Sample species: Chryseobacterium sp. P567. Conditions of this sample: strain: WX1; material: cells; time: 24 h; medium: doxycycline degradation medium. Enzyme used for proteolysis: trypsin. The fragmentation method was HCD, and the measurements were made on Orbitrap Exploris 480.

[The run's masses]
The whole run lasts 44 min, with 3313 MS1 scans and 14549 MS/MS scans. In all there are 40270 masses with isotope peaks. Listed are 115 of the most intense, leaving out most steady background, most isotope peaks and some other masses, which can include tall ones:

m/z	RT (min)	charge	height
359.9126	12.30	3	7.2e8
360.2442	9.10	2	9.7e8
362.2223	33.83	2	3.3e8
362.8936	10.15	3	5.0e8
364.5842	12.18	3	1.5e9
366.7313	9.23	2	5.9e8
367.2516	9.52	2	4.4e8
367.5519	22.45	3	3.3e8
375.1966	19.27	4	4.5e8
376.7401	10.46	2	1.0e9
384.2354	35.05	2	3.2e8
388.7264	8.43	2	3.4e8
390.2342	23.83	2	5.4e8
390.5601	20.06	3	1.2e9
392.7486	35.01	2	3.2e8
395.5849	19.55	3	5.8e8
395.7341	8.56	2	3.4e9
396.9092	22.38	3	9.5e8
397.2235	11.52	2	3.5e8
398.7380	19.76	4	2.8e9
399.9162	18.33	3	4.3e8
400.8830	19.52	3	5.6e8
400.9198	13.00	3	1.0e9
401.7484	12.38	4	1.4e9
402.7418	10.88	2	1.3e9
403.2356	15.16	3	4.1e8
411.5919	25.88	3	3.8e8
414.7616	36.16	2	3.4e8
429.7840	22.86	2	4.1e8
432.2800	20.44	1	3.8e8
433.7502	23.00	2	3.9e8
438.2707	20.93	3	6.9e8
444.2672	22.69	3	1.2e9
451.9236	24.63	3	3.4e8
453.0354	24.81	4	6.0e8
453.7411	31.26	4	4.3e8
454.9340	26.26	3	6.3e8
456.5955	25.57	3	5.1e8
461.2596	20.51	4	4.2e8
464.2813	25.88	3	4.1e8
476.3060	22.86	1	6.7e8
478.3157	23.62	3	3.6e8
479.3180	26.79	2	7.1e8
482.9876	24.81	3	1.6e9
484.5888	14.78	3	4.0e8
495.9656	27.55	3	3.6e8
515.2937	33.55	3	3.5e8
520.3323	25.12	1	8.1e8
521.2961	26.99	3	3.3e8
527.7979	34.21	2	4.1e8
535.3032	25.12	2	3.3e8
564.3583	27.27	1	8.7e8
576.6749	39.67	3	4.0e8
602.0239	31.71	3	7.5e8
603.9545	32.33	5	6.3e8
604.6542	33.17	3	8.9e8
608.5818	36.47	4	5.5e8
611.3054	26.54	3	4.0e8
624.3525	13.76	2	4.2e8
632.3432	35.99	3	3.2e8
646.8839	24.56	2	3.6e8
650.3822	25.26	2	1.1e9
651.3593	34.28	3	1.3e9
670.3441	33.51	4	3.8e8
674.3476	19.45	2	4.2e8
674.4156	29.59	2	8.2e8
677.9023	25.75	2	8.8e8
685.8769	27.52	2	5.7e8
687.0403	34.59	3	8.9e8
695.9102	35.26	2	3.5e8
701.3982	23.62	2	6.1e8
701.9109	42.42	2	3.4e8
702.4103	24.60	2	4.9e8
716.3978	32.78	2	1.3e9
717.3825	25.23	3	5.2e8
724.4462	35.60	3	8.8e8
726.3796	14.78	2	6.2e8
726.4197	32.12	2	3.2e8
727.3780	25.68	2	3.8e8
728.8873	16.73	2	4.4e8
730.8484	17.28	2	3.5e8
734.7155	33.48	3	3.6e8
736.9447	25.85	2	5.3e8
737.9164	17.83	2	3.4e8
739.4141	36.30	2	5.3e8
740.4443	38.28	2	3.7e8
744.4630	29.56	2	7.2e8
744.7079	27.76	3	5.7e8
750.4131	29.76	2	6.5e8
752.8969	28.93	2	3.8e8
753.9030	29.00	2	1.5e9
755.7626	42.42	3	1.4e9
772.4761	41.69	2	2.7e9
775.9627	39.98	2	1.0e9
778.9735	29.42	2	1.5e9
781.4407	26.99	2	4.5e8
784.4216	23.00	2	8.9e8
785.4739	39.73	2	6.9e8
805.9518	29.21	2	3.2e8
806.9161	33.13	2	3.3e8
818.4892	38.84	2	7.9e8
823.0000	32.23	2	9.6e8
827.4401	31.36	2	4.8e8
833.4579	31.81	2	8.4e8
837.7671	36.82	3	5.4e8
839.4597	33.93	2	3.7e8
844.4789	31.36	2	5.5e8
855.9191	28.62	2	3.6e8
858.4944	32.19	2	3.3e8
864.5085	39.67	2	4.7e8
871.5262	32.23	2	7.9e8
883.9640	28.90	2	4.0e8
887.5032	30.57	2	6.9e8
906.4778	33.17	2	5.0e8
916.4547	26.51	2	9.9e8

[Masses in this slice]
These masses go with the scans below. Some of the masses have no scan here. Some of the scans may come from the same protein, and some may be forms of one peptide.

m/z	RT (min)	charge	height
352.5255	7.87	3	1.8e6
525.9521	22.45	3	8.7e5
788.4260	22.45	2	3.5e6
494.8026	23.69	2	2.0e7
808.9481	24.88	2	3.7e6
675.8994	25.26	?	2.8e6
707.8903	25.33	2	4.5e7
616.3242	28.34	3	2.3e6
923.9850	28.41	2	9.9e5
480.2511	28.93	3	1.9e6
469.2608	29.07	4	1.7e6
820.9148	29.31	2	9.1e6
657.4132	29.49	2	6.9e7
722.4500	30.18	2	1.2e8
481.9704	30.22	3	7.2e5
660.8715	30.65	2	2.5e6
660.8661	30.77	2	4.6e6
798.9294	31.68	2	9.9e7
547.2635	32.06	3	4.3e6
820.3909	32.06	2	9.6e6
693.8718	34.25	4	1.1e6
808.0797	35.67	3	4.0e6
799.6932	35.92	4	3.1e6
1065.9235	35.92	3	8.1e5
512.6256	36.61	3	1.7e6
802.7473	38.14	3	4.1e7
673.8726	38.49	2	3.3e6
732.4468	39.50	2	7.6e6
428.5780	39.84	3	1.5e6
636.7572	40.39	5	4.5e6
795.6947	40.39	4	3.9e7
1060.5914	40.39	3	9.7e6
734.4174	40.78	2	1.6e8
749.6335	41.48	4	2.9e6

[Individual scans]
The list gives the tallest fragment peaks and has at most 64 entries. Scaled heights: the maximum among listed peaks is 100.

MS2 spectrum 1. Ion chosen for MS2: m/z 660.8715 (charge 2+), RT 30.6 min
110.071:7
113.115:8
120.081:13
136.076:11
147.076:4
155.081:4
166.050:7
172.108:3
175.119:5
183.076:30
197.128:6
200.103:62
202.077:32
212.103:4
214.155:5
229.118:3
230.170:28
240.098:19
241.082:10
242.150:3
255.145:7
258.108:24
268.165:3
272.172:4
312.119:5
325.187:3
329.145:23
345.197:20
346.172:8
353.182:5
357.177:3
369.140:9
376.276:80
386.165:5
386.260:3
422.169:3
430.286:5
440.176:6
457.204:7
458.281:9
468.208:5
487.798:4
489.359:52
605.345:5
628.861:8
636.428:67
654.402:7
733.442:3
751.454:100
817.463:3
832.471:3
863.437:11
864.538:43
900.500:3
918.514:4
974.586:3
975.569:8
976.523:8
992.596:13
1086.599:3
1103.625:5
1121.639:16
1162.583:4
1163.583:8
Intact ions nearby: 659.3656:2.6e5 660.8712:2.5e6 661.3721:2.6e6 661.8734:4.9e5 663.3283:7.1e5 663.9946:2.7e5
First choice: AQEQIDFLK[+229.1629], very high, 99%
Protein: FAD-binding oxidoreductase (EU348_15020, A0A411DPW9, Chryseobacterium indologenes)
Marked peaks:
immonium F: 120.081
a2: 172.108
b2-NH3: 183.076
b2: 200.103
internal QI-CO: 214.155
internal ID: 229.118
tag ion: 230.170
internal QE-H2O: 240.098
internal QI: 242.150
internal QE: 258.108
b3-NH3: 312.119
b3: 329.145
internal QID: 357.177
y1: 376.276
internal QEQ: 386.165
b4-NH3: 440.176
b4: 457.204
y6-H2O++: 487.798
y2: 489.359
y3: 636.428
y4-H2O: 733.442
y4: 751.454
y5: 864.538
y6-H2O: 974.586
y6-NH3: 975.569
y6: 992.596
y7-H2O: 1103.625
y7: 1121.639

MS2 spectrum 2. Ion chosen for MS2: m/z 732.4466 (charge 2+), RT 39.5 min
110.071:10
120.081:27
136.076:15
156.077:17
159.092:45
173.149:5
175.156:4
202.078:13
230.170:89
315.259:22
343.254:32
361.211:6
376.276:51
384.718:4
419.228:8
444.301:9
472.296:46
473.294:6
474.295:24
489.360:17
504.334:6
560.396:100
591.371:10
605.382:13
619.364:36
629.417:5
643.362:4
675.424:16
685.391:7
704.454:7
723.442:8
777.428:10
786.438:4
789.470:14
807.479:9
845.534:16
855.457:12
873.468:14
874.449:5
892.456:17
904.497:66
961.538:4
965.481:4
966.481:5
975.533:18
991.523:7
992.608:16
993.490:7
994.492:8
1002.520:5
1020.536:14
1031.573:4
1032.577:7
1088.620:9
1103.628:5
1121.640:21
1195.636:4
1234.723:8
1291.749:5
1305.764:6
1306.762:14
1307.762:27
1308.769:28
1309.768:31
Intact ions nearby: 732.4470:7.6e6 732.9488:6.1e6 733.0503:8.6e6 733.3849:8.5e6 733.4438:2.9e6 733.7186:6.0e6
First choice: [+229.1629]-IEFLGN[+0.9840]ALK[+229.1629], very high, 99%
Protein: ribonucleoside-diphosphate reductase (EG352_10485, A0A5R9PML1, Chryseobacterium indologenes)
Marked peaks:
immonium F: 120.081
tag ion: 230.170
a1: 315.259
b1: 343.254
y1: 376.276
a2: 444.301
b2: 472.296
y2: 489.360
y3: 560.396
a3: 591.371
b3: 619.364
y4: 675.424
precursor-H2O++: 723.442
b5: 789.470
y6: 845.534
b6: 904.497
b7: 975.533
b8: 1088.620
y8-H2O: 1103.628
y8: 1121.640

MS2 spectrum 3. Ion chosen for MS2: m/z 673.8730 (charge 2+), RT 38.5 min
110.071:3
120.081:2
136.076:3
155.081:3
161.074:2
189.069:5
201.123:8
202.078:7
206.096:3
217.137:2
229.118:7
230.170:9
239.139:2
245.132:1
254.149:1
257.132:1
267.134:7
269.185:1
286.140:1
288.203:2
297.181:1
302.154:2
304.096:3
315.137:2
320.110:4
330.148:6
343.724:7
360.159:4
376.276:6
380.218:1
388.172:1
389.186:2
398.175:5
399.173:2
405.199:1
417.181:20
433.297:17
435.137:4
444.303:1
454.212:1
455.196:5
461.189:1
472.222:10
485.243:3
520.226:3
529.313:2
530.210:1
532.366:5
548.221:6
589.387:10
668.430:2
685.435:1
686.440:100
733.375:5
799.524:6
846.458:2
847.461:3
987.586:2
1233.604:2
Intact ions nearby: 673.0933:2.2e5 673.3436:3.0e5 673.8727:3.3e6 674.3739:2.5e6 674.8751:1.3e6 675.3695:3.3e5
First choice: DLMGMIPGVGK[+229.1629], very high, 99%
Protein: Signal recognition particle protein (ffh, A0A1Z3W0T6, Chryseobacterium indologenes)
Marked peaks:
internal PG: 155.081
internal MG-CO: 161.074
internal MG: 189.069
a2: 201.123
internal LM-CO: 217.137
b2: 229.118
tag ion: 230.170
internal LM: 245.132
internal PGV: 254.149
internal LMG: 302.154
internal MGM: 320.110
y5++: 343.724
b3: 360.159
y1: 376.276
a4: 389.186
b4-H2O: 399.173
b4: 417.181
y2: 433.297
a5: 520.226
b5-H2O: 530.210
y3: 532.366
b5: 548.221
y4: 589.387
y5: 686.440
y6: 799.524
y8: 987.586

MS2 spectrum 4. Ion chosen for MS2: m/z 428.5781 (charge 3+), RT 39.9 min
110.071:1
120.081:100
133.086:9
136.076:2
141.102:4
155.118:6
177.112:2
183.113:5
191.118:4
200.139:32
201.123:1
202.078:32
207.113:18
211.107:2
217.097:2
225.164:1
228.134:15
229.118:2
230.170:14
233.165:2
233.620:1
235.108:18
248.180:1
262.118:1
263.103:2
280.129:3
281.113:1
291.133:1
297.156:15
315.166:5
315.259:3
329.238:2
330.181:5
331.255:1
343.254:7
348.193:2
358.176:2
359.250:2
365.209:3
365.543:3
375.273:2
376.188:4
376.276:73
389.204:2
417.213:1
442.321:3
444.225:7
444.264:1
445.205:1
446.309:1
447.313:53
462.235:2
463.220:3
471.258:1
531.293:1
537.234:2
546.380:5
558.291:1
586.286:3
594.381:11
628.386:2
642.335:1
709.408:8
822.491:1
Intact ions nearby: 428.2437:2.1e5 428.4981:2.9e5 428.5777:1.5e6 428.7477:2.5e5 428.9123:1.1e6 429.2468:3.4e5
First choice: NISFLDFAK[+229.1629], very high, 99%
Protein: Tyrosine--tRNA ligase (tyrS, A0A411DQX1, Chryseobacterium indologenes)
Marked peaks:
immonium F: 120.081
internal IS-H2O: 183.113
a2: 200.139
internal IS: 201.123
internal SF-CO: 207.113
b2-NH3: 211.107
internal SF-H2O: 217.097
b2: 228.134
internal LD: 229.118
tag ion: 230.170
internal SF: 235.108
internal DF: 263.103
b3-H2O: 297.156
b3: 315.166
internal ISF-H2O: 330.181
internal ISF: 348.193
y1-NH3: 359.250
internal FLD: 376.188
y1: 376.276
b4-H2O: 444.225
b4-NH3: 445.205
y2: 447.313
b4: 462.235
internal SFLD: 463.220
b5-NH3: 558.291
y3: 594.381
y4: 709.408
y5: 822.491

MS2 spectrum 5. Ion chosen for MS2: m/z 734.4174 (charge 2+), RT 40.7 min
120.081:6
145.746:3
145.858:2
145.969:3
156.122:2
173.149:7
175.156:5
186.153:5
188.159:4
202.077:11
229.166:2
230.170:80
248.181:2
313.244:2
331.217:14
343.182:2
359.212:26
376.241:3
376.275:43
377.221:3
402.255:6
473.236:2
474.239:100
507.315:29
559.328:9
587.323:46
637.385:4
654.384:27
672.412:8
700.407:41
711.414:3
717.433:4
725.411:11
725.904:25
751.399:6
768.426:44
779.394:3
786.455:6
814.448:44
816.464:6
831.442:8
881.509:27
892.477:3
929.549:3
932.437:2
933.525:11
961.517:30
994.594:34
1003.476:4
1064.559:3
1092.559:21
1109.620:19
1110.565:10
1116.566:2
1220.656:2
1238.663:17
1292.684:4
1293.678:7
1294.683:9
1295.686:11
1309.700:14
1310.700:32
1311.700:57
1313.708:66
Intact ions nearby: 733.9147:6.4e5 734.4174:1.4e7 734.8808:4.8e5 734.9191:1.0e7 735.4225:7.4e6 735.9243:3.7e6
First choice: [+229.1629]-EDLLNFMK[+229.1629], very high, 98%
Protein: ribonucleoside-diphosphate reductase (EG352_10485, A0A5R9PML1, Chryseobacterium indologenes)
Marked peaks:
immonium F: 120.081
tag ion: 230.170
a1: 331.217
b1: 359.212
y1: 376.275
b2: 474.239
y2: 507.315
a3: 559.328
b3: 587.323
y3: 654.384
a4: 672.412
b4: 700.407
precursor-H2O++: 725.411
precursor-NH3++: 725.904
y4-NH3: 751.399
y4: 768.426
a5: 786.455
b5: 814.448
y5: 881.509
a6: 933.525
b6: 961.517
y6: 994.594
a7: 1064.559
b7: 1092.559
y7: 1109.620

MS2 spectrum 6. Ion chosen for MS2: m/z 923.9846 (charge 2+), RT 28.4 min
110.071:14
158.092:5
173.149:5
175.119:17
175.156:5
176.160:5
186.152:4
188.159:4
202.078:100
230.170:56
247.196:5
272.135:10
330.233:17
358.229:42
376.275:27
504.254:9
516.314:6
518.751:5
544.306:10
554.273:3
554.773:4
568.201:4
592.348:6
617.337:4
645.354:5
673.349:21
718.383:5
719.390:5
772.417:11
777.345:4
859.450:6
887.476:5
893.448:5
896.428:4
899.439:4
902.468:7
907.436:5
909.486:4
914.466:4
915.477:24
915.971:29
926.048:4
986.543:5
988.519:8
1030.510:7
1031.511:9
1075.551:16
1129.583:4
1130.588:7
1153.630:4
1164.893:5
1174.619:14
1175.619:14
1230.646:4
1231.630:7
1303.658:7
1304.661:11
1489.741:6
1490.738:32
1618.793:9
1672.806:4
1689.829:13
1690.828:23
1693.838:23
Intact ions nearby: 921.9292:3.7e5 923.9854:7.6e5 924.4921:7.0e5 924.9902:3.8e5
First choice: [+229.1629]-QWEVSGNVTLSQNR, very high, 99%
Protein: TonB-dependent receptor (EU348_13120, A0A411DNY0, Chryseobacterium indologenes)
Marked peaks:
y1-NH3: 158.092
y1: 175.119
tag ion: 230.170
y2-NH3: 272.135
a1: 330.233
b1: 358.229
y4: 504.254
a2: 516.314
b2: 544.306
y5: 617.337
a3: 645.354
b3: 673.349
y6: 718.383
b4: 772.417
b5: 859.450
b6-NH3: 899.439
y8-NH3: 914.466
precursor-NH3++: 915.477
precursor-NH3++ 13C: 915.971
y9: 988.519
b7: 1030.510
b7 13C: 1031.511
y10: 1075.551
b8: 1129.583
y11: 1174.619
y11 13C: 1175.619
b9: 1230.646
y12: 1303.658
y12 13C: 1304.661
y13: 1489.741

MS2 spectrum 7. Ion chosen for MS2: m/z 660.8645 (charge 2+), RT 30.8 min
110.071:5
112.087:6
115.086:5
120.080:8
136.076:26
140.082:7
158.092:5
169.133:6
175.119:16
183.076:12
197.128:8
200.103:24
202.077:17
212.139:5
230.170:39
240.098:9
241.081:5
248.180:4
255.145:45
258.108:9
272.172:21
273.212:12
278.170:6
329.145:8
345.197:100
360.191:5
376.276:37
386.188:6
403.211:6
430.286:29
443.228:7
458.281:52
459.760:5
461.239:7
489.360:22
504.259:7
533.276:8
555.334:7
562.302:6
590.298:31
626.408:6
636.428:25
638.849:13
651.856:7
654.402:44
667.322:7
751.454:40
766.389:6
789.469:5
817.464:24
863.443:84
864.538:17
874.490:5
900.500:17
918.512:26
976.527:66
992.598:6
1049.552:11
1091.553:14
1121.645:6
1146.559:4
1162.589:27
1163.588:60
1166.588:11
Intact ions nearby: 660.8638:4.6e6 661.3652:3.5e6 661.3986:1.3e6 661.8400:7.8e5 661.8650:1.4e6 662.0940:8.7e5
Same precursor as scan 1 and at about the same time. The peaks in common include scan 1's b3, y1, y2, y3, y4, y5, y6 and y7.
First choice: AQEQIDFLK[+229.1629], high, 90%
Protein: FAD-binding oxidoreductase (EU348_15020, A0A411DPW9, Chryseobacterium indologenes)
Marked peaks:
immonium F: 120.080
b2-NH3: 183.076
b2: 200.103
tag ion: 230.170
b3: 329.145
y1: 376.276
y2: 489.360
y3: 636.428
y4: 751.454
y5: 864.538
y6: 992.598
y7: 1121.645

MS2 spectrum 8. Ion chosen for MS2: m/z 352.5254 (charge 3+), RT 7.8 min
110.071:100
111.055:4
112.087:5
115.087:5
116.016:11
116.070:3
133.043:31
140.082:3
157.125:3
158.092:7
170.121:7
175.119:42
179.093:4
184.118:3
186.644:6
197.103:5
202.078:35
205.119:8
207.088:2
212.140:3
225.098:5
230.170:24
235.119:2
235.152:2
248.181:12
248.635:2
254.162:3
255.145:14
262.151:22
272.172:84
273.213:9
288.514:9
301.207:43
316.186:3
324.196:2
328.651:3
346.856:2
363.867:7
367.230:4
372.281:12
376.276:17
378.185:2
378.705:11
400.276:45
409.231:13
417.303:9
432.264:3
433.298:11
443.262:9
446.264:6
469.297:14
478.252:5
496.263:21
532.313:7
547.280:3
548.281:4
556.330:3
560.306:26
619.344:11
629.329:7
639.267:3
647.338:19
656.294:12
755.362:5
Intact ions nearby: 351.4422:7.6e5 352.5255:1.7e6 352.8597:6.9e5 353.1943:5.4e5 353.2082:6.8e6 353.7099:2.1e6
First choice: [+229.1629]-AVC[+57.0215]SHPR, very high, 99%
Protein: Isopentenyl-diphosphate delta-isomerase (EG352_22685, A0AAD0YZT2, Chryseobacterium indologenes)
Marked peaks:
immonium H: 110.071
immonium R-NH3: 112.087
immonium C(cam): 133.043
y1-NH3: 158.092
y1: 175.119
internal SH-CO: 197.103
y3++: 205.119
internal SH-H2O: 207.088
internal SH: 225.098
tag ion: 230.170
internal HP: 235.119
y4++: 248.635
y2-H2O: 254.162
y2-NH3: 255.145
y2: 272.172
a1: 273.213
b1: 301.207
y5++: 328.651
a2: 372.281
y6++: 378.185
b2: 400.276
y3: 409.231
y4-H2O: 478.252
y4: 496.263
a3: 532.313
b3: 560.306
a4: 619.344
b4-H2O: 629.329
y5-NH3: 639.267
b4: 647.338
y5: 656.294
y6: 755.362

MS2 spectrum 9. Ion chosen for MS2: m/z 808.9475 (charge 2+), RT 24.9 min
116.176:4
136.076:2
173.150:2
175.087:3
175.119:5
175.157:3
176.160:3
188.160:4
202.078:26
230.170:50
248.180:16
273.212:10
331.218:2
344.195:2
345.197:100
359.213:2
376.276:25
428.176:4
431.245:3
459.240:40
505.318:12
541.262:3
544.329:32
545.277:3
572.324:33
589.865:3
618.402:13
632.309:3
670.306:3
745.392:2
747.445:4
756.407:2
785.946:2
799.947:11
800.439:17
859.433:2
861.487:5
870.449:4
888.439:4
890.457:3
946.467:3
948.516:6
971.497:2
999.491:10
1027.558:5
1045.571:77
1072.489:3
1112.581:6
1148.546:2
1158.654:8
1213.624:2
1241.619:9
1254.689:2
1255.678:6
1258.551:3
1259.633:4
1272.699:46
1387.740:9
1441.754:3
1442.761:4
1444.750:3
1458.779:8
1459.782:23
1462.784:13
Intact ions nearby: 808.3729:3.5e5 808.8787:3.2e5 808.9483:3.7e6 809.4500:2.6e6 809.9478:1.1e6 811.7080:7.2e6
First choice: [+229.1629]-N[+0.9840]NIPSNELEK[+229.1629], very high, 99%
Protein: Peptidase M16 (AOB46_09135, A0A0N0IWD5, Chryseobacterium indologenes)
Marked peaks:
tag ion: 230.170
b1: 345.197
y1: 376.276
internal PSNE: 428.176
y5++: 431.245
b2: 459.240
y2: 505.318
internal PSNEL: 541.262
a3: 544.329
b3: 572.324
y3: 618.402
internal PSNELE: 670.306
y4: 747.445
b5: 756.407
precursor-H2O++: 799.947
precursor-NH3++: 800.439
y5: 861.487
b6: 870.449
y6: 948.516
a7: 971.497
b7: 999.491
y7-H2O: 1027.558
y7: 1045.571
b8: 1112.581
y8: 1158.654
a9: 1213.624
b9: 1241.619
y9-H2O: 1254.689
y9-NH3: 1255.678
y9: 1272.699

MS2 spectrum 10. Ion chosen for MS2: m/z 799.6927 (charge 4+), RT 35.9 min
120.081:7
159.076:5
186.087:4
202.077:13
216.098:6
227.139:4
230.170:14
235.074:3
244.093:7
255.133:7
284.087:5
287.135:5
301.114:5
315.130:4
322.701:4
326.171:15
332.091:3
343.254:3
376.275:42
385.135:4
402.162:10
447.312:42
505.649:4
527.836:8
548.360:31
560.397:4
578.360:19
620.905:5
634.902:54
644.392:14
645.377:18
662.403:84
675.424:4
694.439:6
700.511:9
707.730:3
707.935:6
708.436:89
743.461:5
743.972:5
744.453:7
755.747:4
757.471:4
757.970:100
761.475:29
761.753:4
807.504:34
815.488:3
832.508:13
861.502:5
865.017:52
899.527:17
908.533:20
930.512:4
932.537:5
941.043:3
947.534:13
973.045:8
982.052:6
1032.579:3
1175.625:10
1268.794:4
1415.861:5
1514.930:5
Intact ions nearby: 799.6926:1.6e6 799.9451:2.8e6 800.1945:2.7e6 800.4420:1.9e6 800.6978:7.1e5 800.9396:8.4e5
First choice: [+229.1629]-IK[+229.1629]PQETLFVVDSM[+15.9949]TGQDAVNTAK[+229.1629], very high, 99%
Protein: Signal recognition particle protein (ffh, A0A1Z3W0T6, Chryseobacterium indologenes)
Marked peaks:
immonium F: 120.081
internal TG: 159.076
internal GQ: 186.087
internal NT: 216.098
tag ion: 230.170
internal SM[+15.9949]: 235.074
internal QD: 244.093
internal TGQ: 287.135
internal GQD: 301.114
internal QDA: 315.130
y4-H2O++: 322.701
b1: 343.254
y1: 376.275
internal TGQD: 402.162
y2: 447.312
b5++: 527.836
y3: 548.360
b6++: 578.360
b7++: 634.902
y4-H2O: 644.392
y4-NH3: 645.377
y4: 662.403
b2: 700.511
b8++: 708.436
y5-H2O: 743.461
b9++: 757.970
y5: 761.475
b10++: 807.504
y6-NH3: 815.488
y6: 832.508
b11++: 865.017
b12-H2O++: 899.527
b12++: 908.533
y7-NH3: 930.512
y7: 947.534
b13-H2O++: 973.045
b13++: 982.052
b14++: 1032.579
b7: 1268.794
b8: 1415.861
b9: 1514.930

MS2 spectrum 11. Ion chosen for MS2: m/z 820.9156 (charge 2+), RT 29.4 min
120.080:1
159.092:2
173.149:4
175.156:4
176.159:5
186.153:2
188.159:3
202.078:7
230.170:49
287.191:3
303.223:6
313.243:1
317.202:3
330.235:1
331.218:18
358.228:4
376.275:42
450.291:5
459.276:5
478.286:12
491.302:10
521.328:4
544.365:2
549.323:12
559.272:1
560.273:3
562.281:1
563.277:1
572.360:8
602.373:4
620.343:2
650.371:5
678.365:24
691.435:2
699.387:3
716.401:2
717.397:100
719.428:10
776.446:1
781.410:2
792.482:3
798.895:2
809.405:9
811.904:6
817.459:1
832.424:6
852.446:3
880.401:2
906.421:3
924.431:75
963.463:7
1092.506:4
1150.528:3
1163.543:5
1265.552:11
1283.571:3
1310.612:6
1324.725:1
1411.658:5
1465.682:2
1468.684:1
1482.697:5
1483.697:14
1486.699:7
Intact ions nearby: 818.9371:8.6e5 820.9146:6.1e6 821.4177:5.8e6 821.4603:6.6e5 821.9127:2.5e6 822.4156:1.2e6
First choice: [+229.1629]-TFAEMDPEDK[+229.1629], very high, 99%
Protein: dITP/XTP pyrophosphatase (rdgB, A0AAD0YY68, Chryseobacterium indologenes)
Marked peaks:
immonium F: 120.080
tag ion: 230.170
a1: 303.223
b1: 331.218
y1: 376.275
a2: 450.291
b2: 478.286
y2: 491.302
a3: 521.328
b3: 549.323
y3: 620.343
a4: 650.371
b4: 678.365
y4-H2O: 699.387
y4: 717.397
a5: 781.410
b5: 809.405
precursor-H2O++: 811.904
y5: 832.424
b6-H2O: 906.421
b6: 924.431
y6: 963.463
y7: 1092.506
b8: 1150.528
y8: 1163.543
b9: 1265.552
y9: 1310.612

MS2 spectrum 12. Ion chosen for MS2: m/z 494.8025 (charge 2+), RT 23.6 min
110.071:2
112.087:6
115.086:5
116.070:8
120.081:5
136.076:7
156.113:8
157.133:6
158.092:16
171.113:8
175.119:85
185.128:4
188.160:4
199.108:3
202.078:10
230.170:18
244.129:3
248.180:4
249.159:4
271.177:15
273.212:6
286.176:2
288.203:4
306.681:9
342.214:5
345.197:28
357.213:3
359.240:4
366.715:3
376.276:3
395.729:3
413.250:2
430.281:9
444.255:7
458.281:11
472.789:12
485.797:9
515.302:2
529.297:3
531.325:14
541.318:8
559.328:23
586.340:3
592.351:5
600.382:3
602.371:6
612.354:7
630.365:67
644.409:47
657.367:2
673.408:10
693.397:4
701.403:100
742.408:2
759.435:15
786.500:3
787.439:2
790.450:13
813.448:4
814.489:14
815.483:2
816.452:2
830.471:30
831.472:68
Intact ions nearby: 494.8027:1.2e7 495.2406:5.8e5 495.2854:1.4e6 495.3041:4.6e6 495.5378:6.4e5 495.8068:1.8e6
First choice: [+229.1629]-DITAAIR, low, 50% / [+229.1629]-DITAALR, low, 50%
Protein: Carbohydrate-binding protein (EU348_10310, A0A411DMP2, Chryseobacterium indologenes)
Marked peaks, assuming the first:
immonium R-NH3: 112.087
internal AI-CO: 157.133
y1-NH3: 158.092
y1: 175.119
internal AI: 185.128
tag ion: 230.170
internal TAA: 244.129
y2-NH3: 271.177
internal ITA: 286.176
y2: 288.203
y3-NH3: 342.214
b1: 345.197
internal ITAA: 357.213
y3: 359.240
y4-NH3: 413.250
y4: 430.281
b2: 458.281
precursor-H2O++: 485.797
y5: 531.325
b3-H2O: 541.318
b3: 559.328
a4: 602.371
b4-H2O: 612.354
b4: 630.365
y6: 644.409
a5: 673.408
b5: 701.403
b6: 814.489

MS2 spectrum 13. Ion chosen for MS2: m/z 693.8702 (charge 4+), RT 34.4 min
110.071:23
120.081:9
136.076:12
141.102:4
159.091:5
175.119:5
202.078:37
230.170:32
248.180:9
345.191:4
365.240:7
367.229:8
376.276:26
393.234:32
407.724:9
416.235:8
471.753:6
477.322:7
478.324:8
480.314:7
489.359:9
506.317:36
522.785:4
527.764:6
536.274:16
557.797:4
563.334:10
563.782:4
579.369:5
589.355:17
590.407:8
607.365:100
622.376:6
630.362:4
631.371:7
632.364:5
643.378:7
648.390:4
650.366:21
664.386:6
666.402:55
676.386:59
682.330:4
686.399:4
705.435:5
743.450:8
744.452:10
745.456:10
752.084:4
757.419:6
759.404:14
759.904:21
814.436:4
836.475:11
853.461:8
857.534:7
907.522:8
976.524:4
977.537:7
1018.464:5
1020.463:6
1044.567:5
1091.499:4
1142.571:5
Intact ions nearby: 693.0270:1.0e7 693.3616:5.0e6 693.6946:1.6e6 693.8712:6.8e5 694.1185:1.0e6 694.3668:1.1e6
First choice: [+229.1629]-HLYNGQEAIPAGFTHAMDLTK[+229.1629], very high, 99%
Protein: Pyruvate dehydrogenase E1 component subunit alpha (pdhA, A0A411DTJ5, Chryseobacterium indologenes)
Marked peaks:
immonium H: 110.071
immonium F: 120.081
immonium Y: 136.076
tag ion: 230.170
b1: 367.229
y1: 376.276
b5++: 407.724
b6++: 471.753
y2: 477.322
b2: 480.314
y7++: 522.785
b7-NH3++: 527.764
b7++: 536.274
y3: 590.407
b3: 643.378
y4: 705.435
b4: 757.419
y12++: 759.404
y12++ 13C: 759.904
b5: 814.436
y5: 836.475
y7: 1044.567
b8: 1142.571

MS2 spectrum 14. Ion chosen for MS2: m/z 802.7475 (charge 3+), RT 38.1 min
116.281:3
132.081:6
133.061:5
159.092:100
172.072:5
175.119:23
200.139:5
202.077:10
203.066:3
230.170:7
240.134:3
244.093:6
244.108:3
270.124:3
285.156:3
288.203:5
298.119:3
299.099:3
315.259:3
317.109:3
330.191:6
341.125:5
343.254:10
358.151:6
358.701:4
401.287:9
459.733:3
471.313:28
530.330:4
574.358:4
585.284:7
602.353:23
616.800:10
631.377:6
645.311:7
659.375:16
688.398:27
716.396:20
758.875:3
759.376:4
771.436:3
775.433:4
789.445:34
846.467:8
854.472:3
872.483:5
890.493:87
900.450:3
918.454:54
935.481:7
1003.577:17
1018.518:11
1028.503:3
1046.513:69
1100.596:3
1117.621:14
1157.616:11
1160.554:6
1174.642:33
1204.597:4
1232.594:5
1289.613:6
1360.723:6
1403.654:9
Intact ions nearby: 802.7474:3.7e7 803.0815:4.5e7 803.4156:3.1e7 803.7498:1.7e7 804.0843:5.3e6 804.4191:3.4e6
First choice: [+229.1629]-LQMGGSDQWGNITTGTELIR, very high, 99%
Protein: Tyrosine--tRNA ligase (tyrS, A0A411DQX1, Chryseobacterium indologenes)
Marked peaks:
immonium W: 159.092
internal GN: 172.072
y1: 175.119
internal SD: 203.066
tag ion: 230.170
internal DQ: 244.093
internal WG: 244.108
internal GNI: 285.156
y2: 288.203
a1: 315.259
internal GGSD: 317.109
b1: 343.254
internal WGN: 358.151
y3: 401.287
b2: 471.313
y4: 530.330
a3: 574.358
b3: 602.353
y5: 631.377
b4: 659.375
y6: 688.398
b5: 716.396
y7-H2O: 771.436
y7: 789.445
y8-H2O: 872.483
y8: 890.493
b7-H2O: 900.450
b7: 918.454
y9: 1003.577
a8: 1018.518
b8-H2O: 1028.503
b8: 1046.513
y10-NH3: 1100.596
y10: 1117.621
y11-NH3: 1157.616
y11: 1174.642
a9: 1204.597
b9: 1232.594
b10: 1289.613
y12: 1360.723
b11: 1403.654

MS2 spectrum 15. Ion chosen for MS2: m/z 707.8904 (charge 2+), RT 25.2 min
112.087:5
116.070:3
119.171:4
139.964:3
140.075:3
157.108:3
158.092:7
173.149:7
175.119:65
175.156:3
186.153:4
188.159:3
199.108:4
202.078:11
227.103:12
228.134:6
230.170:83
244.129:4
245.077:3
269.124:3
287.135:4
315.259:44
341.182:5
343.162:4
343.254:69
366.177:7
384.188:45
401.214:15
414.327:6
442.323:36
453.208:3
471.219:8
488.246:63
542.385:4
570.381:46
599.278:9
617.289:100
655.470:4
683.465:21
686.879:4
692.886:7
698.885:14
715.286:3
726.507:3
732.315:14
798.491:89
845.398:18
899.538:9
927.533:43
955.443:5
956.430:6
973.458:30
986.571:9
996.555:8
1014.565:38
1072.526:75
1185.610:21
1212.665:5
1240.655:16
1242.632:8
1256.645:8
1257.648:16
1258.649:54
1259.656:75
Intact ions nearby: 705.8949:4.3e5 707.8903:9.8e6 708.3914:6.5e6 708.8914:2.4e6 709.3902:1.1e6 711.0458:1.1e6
First choice: [+229.1629]-IVQIDESPER, very high, 99%
Protein: Ubiquinone-dependent pyruvate dehydrogenase (EU348_13655, A0A411DP70, Chryseobacterium indologenes)
Marked peaks:
immonium R-NH3: 112.087
y1-H2O: 157.108
y1-NH3: 158.092
y1: 175.119
internal PE-CO: 199.108
internal PE: 227.103
internal VQ: 228.134
tag ion: 230.170
internal DE: 245.077
y2-NH3: 287.135
a1: 315.259
b1: 343.254
y3-NH3: 384.188
y3: 401.214
a2: 414.327
b2: 442.323
y4-NH3: 471.219
y4: 488.246
a3: 542.385
b3: 570.381
y5-H2O: 599.278
y5: 617.289
a4: 655.470
b4: 683.465
precursor-H2O++: 698.885
y6-NH3: 715.286
y6: 732.315
b5: 798.491
y7: 845.398
a6: 899.538
b6: 927.533
y8-H2O: 955.443
y8-NH3: 956.430
y8: 973.458
a7: 986.571
b7-H2O: 996.555
b7: 1014.565
y9: 1072.526
a9: 1212.665
b9: 1240.655

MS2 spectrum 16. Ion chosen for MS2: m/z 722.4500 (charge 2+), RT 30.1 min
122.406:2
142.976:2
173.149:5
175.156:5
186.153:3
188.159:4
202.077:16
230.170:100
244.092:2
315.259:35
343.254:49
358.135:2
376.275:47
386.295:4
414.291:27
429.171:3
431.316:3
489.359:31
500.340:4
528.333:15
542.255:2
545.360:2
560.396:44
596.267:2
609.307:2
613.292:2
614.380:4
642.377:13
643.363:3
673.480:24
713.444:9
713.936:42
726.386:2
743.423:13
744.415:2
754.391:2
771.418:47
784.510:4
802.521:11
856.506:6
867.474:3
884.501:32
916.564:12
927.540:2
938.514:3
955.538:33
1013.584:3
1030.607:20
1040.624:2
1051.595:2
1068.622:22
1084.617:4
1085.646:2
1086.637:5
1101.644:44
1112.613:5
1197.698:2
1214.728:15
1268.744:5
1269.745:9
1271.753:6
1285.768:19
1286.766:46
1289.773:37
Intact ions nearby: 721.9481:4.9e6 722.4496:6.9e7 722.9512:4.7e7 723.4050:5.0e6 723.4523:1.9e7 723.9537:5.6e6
First choice: [+229.1629]-IANNEIALK[+229.1629], very high, 99%
Protein: TonB-dependent receptor (EU348_13120, A0A411DNY0, Chryseobacterium indologenes)
Marked peaks:
tag ion: 230.170
internal NE: 244.092
a1: 315.259
b1: 343.254
internal NNE: 358.135
y1: 376.275
a2: 386.295
b2: 414.291
internal ANNE: 429.171
y2: 489.359
a3: 500.340
b3: 528.333
y3: 560.396
a4: 614.380
b4: 642.377
y4: 673.480
precursor-H2O++: 713.444
precursor-NH3++: 713.936
a5: 743.423
b5-NH3: 754.391
b5: 771.418
y5-H2O: 784.510
y5: 802.521
a6: 856.506
b6-NH3: 867.474
b6: 884.501
y6: 916.564
a7: 927.540
b7-NH3: 938.514
b7: 955.538
y7-NH3: 1013.584
y7: 1030.607
a8: 1040.624
b8-NH3: 1051.595
b8: 1068.622
y8-NH3: 1084.617
y8: 1101.644

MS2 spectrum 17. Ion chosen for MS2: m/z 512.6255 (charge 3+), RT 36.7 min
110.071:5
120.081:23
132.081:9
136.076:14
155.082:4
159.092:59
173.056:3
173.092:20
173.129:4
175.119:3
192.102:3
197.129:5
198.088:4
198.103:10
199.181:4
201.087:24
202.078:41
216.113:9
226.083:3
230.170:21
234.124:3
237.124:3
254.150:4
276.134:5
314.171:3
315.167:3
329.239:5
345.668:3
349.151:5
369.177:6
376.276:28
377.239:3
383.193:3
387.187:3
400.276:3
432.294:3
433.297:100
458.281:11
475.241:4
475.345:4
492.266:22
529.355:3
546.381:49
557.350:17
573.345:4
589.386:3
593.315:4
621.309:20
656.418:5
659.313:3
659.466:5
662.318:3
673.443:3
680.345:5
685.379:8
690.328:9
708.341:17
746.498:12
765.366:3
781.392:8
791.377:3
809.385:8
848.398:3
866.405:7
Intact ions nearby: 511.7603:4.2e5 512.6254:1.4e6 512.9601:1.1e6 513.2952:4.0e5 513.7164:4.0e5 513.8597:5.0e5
First choice: AELSNFQSLIGK[+229.1629], very high, 99%
Protein: Transcriptional regulator (EU348_20430, A0A411DSQ4, Chryseobacterium indologenes)
Marked peaks:
immonium F: 120.081
a2: 173.092
b2: 201.087
tag ion: 230.170
b3: 314.171
internal LSN: 315.167
internal SNF: 349.151
y1: 376.276
b4-H2O: 383.193
y2: 433.297
y3-NH3: 529.355
y3: 546.381
y4: 659.466
b6: 662.318
y5: 746.498

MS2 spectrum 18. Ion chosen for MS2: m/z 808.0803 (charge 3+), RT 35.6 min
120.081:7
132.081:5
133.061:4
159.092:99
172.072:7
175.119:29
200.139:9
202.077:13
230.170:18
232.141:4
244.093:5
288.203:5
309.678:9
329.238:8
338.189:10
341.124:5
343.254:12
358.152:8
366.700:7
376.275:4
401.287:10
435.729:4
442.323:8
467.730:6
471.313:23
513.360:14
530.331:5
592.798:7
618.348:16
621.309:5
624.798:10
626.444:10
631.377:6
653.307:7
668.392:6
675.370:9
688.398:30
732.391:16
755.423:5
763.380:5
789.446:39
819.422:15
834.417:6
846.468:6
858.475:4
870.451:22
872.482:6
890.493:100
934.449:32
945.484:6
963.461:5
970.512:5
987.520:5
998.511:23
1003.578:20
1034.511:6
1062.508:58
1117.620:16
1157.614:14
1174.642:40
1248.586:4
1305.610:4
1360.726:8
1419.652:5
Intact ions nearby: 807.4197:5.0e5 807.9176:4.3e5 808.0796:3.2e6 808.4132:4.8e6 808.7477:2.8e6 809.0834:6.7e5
Relative to scan 14, the neutral mass is about 16.00 Da heavier. Recurring here: scan 14's y5, y6, y7, y8, y9, y10, y11 and y12. Moved by the same mass: scan 14's b3 to 618.348, b4 to 675.370, b5 to 732.391, b7 to 934.449, b8 to 1062.508.
First choice: [+229.1629]-LQM[+15.9949]GGSDQWGNITTGTELIR, very high, 99%
Protein: Tyrosine--tRNA ligase (tyrS, A0A411DQX1, Chryseobacterium indologenes)
Marked peaks:
immonium W: 159.092
internal GN: 172.072
y1: 175.119
tag ion: 230.170
internal DQ: 244.093
y2: 288.203
b1: 343.254
internal WGN: 358.152
y3: 401.287
b2: 471.313
y4: 530.331
b3: 618.348
y5: 631.377
b5-CH4SO: 668.392
b4: 675.370
y6: 688.398
b5: 732.391
b6-CH4SO: 755.423
y7: 789.446
b6: 819.422
b7-CH4SO: 870.451
y8-H2O: 872.482
y8: 890.493
b7: 934.449
b8-CH4SO: 998.511
y9: 1003.578
a8: 1034.511
b8: 1062.508
y10: 1117.620
y11-NH3: 1157.614
y11: 1174.642
b9: 1248.586
b10: 1305.610
y12: 1360.726
b11: 1419.652

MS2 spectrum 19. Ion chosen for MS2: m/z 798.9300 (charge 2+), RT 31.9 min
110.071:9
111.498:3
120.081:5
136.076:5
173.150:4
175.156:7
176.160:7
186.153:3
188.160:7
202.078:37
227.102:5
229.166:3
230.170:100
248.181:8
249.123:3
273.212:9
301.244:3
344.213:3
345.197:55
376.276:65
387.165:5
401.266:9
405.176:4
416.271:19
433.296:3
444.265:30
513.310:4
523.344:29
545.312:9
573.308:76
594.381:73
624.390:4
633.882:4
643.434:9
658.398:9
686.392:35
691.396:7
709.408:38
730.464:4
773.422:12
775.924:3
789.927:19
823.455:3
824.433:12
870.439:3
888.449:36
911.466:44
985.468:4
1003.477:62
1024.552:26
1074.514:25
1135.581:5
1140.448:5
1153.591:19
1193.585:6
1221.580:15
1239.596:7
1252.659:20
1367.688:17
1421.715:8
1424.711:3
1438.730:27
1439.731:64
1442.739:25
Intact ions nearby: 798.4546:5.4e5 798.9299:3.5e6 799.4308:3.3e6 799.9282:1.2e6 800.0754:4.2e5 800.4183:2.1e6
First choice: [+229.1629]-DVEISDDAFK[+229.1629], very high, 99%
Protein: Signal recognition particle protein (ffh, A0A1Z3W0T6, Chryseobacterium indologenes)
Marked peaks:
immonium F: 120.081
tag ion: 230.170
b1: 345.197
y1: 376.276
a2: 416.271
b2: 444.265
y2: 523.344
a3: 545.312
b3: 573.308
y3: 594.381
a4: 658.398
b4: 686.392
y4-H2O: 691.396
y4: 709.408
b5: 773.422
precursor-H2O++: 789.927
y5: 824.433
b6-H2O: 870.439
b6: 888.449
y6: 911.466
b7-H2O: 985.468
b7: 1003.477
y7: 1024.552
b8: 1074.514
y8-H2O: 1135.581
y8: 1153.591
a9: 1193.585
b9: 1221.580
y9: 1252.659

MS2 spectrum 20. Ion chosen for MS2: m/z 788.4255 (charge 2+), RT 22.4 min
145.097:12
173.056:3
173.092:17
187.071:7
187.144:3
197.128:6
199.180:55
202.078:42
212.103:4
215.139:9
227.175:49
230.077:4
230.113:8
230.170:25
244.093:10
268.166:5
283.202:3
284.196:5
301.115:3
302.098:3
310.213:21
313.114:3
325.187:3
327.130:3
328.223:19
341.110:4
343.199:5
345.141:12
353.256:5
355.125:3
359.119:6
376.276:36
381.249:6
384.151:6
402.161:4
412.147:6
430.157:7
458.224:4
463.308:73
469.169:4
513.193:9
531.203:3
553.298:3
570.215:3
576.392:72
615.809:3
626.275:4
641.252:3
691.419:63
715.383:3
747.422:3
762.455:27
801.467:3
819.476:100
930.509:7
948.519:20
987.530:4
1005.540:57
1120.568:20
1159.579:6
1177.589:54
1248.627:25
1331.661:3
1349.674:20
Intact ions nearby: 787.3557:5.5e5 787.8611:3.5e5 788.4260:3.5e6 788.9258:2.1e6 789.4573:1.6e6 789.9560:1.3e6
First choice: ILTAGDGEGADLSK[+229.1629], very high, 99%
Protein: TonB-dependent receptor (EU348_13120, A0A411DNY0, Chryseobacterium indologenes)
Marked peaks:
internal TA-CO: 145.097
internal GD: 173.056
internal TA: 173.092
internal GE: 187.071
internal LT-CO: 187.144
internal LT-H2O: 197.128
a2: 199.180
internal TAG-H2O: 212.103
internal LT: 215.139
b2: 227.175
internal GDG: 230.077
internal TAG: 230.113
tag ion: 230.170
internal AGD: 244.093
internal AGDG: 301.115
internal DGE: 302.098
b3-H2O: 310.213
b3: 328.223
internal LTAG: 343.199
internal TAGD: 345.141
internal GDGE: 359.119
y1: 376.276
b4-H2O: 381.249
y2: 463.308
b6-H2O: 553.298
y3: 576.392
y11-H2O++: 615.809
y4: 691.419
y5: 762.455
y6-H2O: 801.467
y6: 819.476
y7-H2O: 930.509
y7: 948.519
y8-H2O: 987.530
y8: 1005.540
y9: 1120.568
y10-H2O: 1159.579
y10: 1177.589
y11: 1248.627
y12-H2O: 1331.661
y12: 1349.674

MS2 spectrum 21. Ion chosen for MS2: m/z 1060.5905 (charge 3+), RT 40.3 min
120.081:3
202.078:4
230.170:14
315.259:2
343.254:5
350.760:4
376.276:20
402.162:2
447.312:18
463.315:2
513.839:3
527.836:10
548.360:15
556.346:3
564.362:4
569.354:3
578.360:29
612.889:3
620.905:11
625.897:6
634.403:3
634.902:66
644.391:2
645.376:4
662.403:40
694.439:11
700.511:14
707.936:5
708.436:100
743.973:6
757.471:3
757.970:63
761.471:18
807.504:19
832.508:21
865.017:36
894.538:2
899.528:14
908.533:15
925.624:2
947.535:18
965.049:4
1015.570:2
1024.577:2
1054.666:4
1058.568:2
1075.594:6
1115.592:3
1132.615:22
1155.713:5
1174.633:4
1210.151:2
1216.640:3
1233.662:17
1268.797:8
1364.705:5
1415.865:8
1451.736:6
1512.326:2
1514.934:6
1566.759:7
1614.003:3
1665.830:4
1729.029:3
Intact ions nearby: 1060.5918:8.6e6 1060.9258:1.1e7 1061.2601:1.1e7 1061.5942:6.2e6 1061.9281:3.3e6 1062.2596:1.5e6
Against scan 10, this peptide measures about 15.99 Da lighter. The peaks in common include scan 10's b12++, y1, y2, y3, y4, y5, y6 and y7. Shifted by that mass, divided by the ion's charge: that scan's b14++ to 1024.577.
First choice: [+229.1629]-IK[+229.1629]PQETLFVVDSMTGQDAVNTAK[+229.1629], very high, 99%
Protein: Signal recognition particle protein (ffh, A0A1Z3W0T6, Chryseobacterium indologenes)
Marked peaks:
immonium F: 120.081
tag ion: 230.170
a1: 315.259
b1: 343.254
b2++: 350.760
y1: 376.276
internal TGQD: 402.162
y2: 447.312
b4++: 463.315
b5++: 527.836
y3: 548.360
b6-H2O++: 569.354
b6++: 578.360
b7-H2O++: 625.897
b7++: 634.902
y4-H2O: 644.391
y4-NH3: 645.376
y4: 662.403
b2: 700.511
b8++: 708.436
b9++: 757.970
y5: 761.471
b10++: 807.504
y6: 832.508
b11++: 865.017
b12-H2O++: 899.528
b12++: 908.533
b4: 925.624
y7: 947.535
b13-H2O++: 965.049
b14-H2O++: 1015.570
b14++: 1024.577
b5: 1054.666
y8-NH3: 1058.568
y8: 1075.594
y9-NH3: 1115.592
y9: 1132.615
b6: 1155.713
b17++: 1174.633
b18++: 1210.151
y10-NH3: 1216.640
y10: 1233.662
b7: 1268.797
y11: 1364.705
b8: 1415.865
y12: 1451.736
b9: 1514.934
y13: 1566.759
b10: 1614.003
y14: 1665.830
b11: 1729.029

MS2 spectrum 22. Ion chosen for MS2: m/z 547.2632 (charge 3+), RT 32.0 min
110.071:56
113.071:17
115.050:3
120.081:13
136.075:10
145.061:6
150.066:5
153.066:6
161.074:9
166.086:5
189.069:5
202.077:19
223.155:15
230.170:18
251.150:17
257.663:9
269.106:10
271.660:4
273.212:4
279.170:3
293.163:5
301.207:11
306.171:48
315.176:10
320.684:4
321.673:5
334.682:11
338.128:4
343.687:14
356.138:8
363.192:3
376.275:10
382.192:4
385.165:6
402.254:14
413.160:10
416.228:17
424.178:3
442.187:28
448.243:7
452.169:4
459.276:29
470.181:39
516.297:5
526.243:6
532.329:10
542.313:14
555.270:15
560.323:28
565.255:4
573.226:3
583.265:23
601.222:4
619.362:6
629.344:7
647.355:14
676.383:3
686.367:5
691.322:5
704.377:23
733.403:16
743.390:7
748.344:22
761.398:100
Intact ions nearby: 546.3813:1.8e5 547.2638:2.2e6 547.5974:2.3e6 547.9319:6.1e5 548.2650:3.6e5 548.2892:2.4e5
First choice: [+229.1629]-ATGTSGGMGGSMHIF, very high, 99%
Protein: Pyruvate dehydrogenase E1 component subunit alpha (pdhA, A0A411DTJ5, Chryseobacterium indologenes)
Marked peaks:
immonium H: 110.071
internal GG: 115.050
immonium F: 120.081
internal SG: 145.061
internal GM-CO: 161.074
y1: 166.086
internal GM: 189.069
internal HI-CO: 223.155
tag ion: 230.170
internal HI: 251.150
internal MH: 269.106
a1: 273.212
y2: 279.170
b1: 301.207
internal SMH-H2O: 338.128
internal SMH: 356.138
internal MHI: 382.192
b2: 402.254
internal GSMH: 413.160
y3: 416.228
b3: 459.276
a4: 532.329
b4-H2O: 542.313
b4: 560.323
a5: 619.362
b5-H2O: 629.344
b5: 647.355
a6: 676.383
b6-H2O: 686.367
y6: 691.322
b6: 704.377
a7: 733.403
b7-H2O: 743.390
y7: 748.344
b7: 761.398

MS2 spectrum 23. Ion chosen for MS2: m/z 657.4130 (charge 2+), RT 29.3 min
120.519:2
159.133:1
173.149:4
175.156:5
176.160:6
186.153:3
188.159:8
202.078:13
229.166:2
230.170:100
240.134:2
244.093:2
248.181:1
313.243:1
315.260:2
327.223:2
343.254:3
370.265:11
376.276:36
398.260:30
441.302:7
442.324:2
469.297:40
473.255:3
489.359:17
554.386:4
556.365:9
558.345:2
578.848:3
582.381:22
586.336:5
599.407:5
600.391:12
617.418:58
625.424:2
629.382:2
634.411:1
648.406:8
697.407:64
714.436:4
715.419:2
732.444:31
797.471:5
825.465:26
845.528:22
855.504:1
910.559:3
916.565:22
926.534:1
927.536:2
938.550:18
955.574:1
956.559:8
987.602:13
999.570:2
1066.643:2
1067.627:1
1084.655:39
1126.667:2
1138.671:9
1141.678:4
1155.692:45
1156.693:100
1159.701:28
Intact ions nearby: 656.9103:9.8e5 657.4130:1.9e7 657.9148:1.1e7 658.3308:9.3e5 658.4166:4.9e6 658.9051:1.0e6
First choice: [+229.1629]-PAAIDQLK[+229.1629], very high, 99%
Protein: Signal recognition particle protein (ffh, A0A1Z3W0T6, Chryseobacterium indologenes)
Marked peaks:
tag ion: 230.170
internal DQ: 244.093
b1: 327.223
a2: 370.265
y1: 376.276
b2: 398.260
a3: 441.302
b3: 469.297
y2: 489.359
a4: 554.386
b4: 582.381
y3-H2O: 599.407
y3-NH3: 600.391
y3: 617.418
precursor-H2O++: 648.406
b5: 697.407
y4-H2O: 714.436
y4-NH3: 715.419
y4: 732.444
a6: 797.471
b6: 825.465
y5: 845.528
a7: 910.559
y6: 916.565
b7: 938.550
y7: 987.602

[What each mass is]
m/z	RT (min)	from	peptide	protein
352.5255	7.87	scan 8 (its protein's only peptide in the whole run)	[+229.1629]-AVC[+57.0215]SHPR	Isopentenyl-diphosphate delta-isomerase (A0AAD0YZT2) (rests on one peptide)
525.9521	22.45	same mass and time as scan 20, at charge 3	ILTAGDGEGADLSK[+229.1629]	TonB-dependent receptor (A0A411DNY0)
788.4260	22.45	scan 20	ILTAGDGEGADLSK[+229.1629]	TonB-dependent receptor (A0A411DNY0)
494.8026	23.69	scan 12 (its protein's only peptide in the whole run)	[+229.1629]-DITAAIR (I or L uncertain)	Carbohydrate-binding protein (A0A411DMP2) (rests on one peptide)
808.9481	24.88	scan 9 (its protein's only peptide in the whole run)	[+229.1629]-N[+0.9840]NIPSNELEK[+229.1629]	Peptidase M16 (A0A0N0IWD5) (rests on one peptide)
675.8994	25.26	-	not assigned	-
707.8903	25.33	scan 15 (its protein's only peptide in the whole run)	[+229.1629]-IVQIDESPER	Ubiquinone-dependent pyruvate dehydrogenase (A0A411DP70) (rests on one peptide)
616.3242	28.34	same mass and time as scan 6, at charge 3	[+229.1629]-QWEVSGNVTLSQNR	TonB-dependent receptor (A0A411DNY0)
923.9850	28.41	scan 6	[+229.1629]-QWEVSGNVTLSQNR	TonB-dependent receptor (A0A411DNY0)
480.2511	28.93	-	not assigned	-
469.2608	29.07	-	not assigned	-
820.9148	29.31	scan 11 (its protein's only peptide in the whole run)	[+229.1629]-TFAEMDPEDK[+229.1629]	rdgB (rests on one peptide)
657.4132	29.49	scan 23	[+229.1629]-PAAIDQLK[+229.1629]	ffh
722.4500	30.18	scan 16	[+229.1629]-IANNEIALK[+229.1629]	TonB-dependent receptor (A0A411DNY0)
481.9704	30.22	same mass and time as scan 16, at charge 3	[+229.1629]-IANNEIALK[+229.1629]	TonB-dependent receptor (A0A411DNY0)
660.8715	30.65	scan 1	AQEQIDFLK[+229.1629]	FAD-binding oxidoreductase (A0A411DPW9)
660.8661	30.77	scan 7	AQEQIDFLK[+229.1629]	FAD-binding oxidoreductase (A0A411DPW9)
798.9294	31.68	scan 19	[+229.1629]-DVEISDDAFK[+229.1629]	ffh
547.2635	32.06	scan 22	[+229.1629]-ATGTSGGMGGSMHIF	pdhA
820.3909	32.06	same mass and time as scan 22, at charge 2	[+229.1629]-ATGTSGGMGGSMHIF	pdhA
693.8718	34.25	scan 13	[+229.1629]-HLYNGQEAIPAGFTHAMDLTK[+229.1629]	pdhA
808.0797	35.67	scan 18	[+229.1629]-LQM[+15.9949]GGSDQWGNITTGTELIR	tyrS
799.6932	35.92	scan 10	[+229.1629]-IK[+229.1629]PQETLFVVDSM[+15.9949]TGQDAVNTAK[+229.1629]	ffh
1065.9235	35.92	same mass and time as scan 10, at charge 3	[+229.1629]-IK[+229.1629]PQETLFVVDSM[+15.9949]TGQDAVNTAK[+229.1629]	ffh
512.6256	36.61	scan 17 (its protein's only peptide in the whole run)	AELSNFQSLIGK[+229.1629]	Transcriptional regulator (A0A411DSQ4) (rests on one peptide)
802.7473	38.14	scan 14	[+229.1629]-LQMGGSDQWGNITTGTELIR	tyrS
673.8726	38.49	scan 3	DLMGMIPGVGK[+229.1629]	ffh
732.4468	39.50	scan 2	[+229.1629]-IEFLGN[+0.9840]ALK[+229.1629]	ribonucleoside-diphosphate reductase (A0A5R9PML1)
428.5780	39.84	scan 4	NISFLDFAK[+229.1629]	tyrS
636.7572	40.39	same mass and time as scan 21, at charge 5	[+229.1629]-IK[+229.1629]PQETLFVVDSMTGQDAVNTAK[+229.1629]	ffh
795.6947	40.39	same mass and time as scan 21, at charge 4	[+229.1629]-IK[+229.1629]PQETLFVVDSMTGQDAVNTAK[+229.1629]	ffh
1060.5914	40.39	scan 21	[+229.1629]-IK[+229.1629]PQETLFVVDSMTGQDAVNTAK[+229.1629]	ffh
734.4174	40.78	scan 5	[+229.1629]-EDLLNFMK[+229.1629]	ribonucleoside-diphosphate reductase (A0A5R9PML1)
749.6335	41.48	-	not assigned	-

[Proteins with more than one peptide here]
- Scans 2 and 5: 2 peptides of ribonucleoside-diphosphate reductase (EG352_10485, A0A5R9PML1, Chryseobacterium indologenes). These scans cover residues 130-138 and 255-262 of its 324 residues.
- Scans 3, 10, 19, 21 and 23: 4 peptides of Signal recognition particle protein (ffh, A0A1Z3W0T6, Chryseobacterium indologenes). These scans cover residues 141-148, 211-233, 347-357 and 361-370 of its 453 residues.
- Scans 4, 14 and 18: 2 peptides of Tyrosine--tRNA ligase (tyrS, A0A411DQX1, Chryseobacterium indologenes). These scans cover residues 129-137 and 193-212 of its 431 residues.
- Scans 6, 16 and 20: 3 peptides of TonB-dependent receptor (EU348_13120, A0A411DNY0, Chryseobacterium indologenes). These scans cover residues 438-451, 563-576 and 656-664 of its 705 residues.
- Scans 13 and 22: 2 peptides of Pyruvate dehydrogenase E1 component subunit alpha (pdhA, A0A411DTJ5, Chryseobacterium indologenes). These scans cover residues 40-60 and 91-105 of its 333 residues.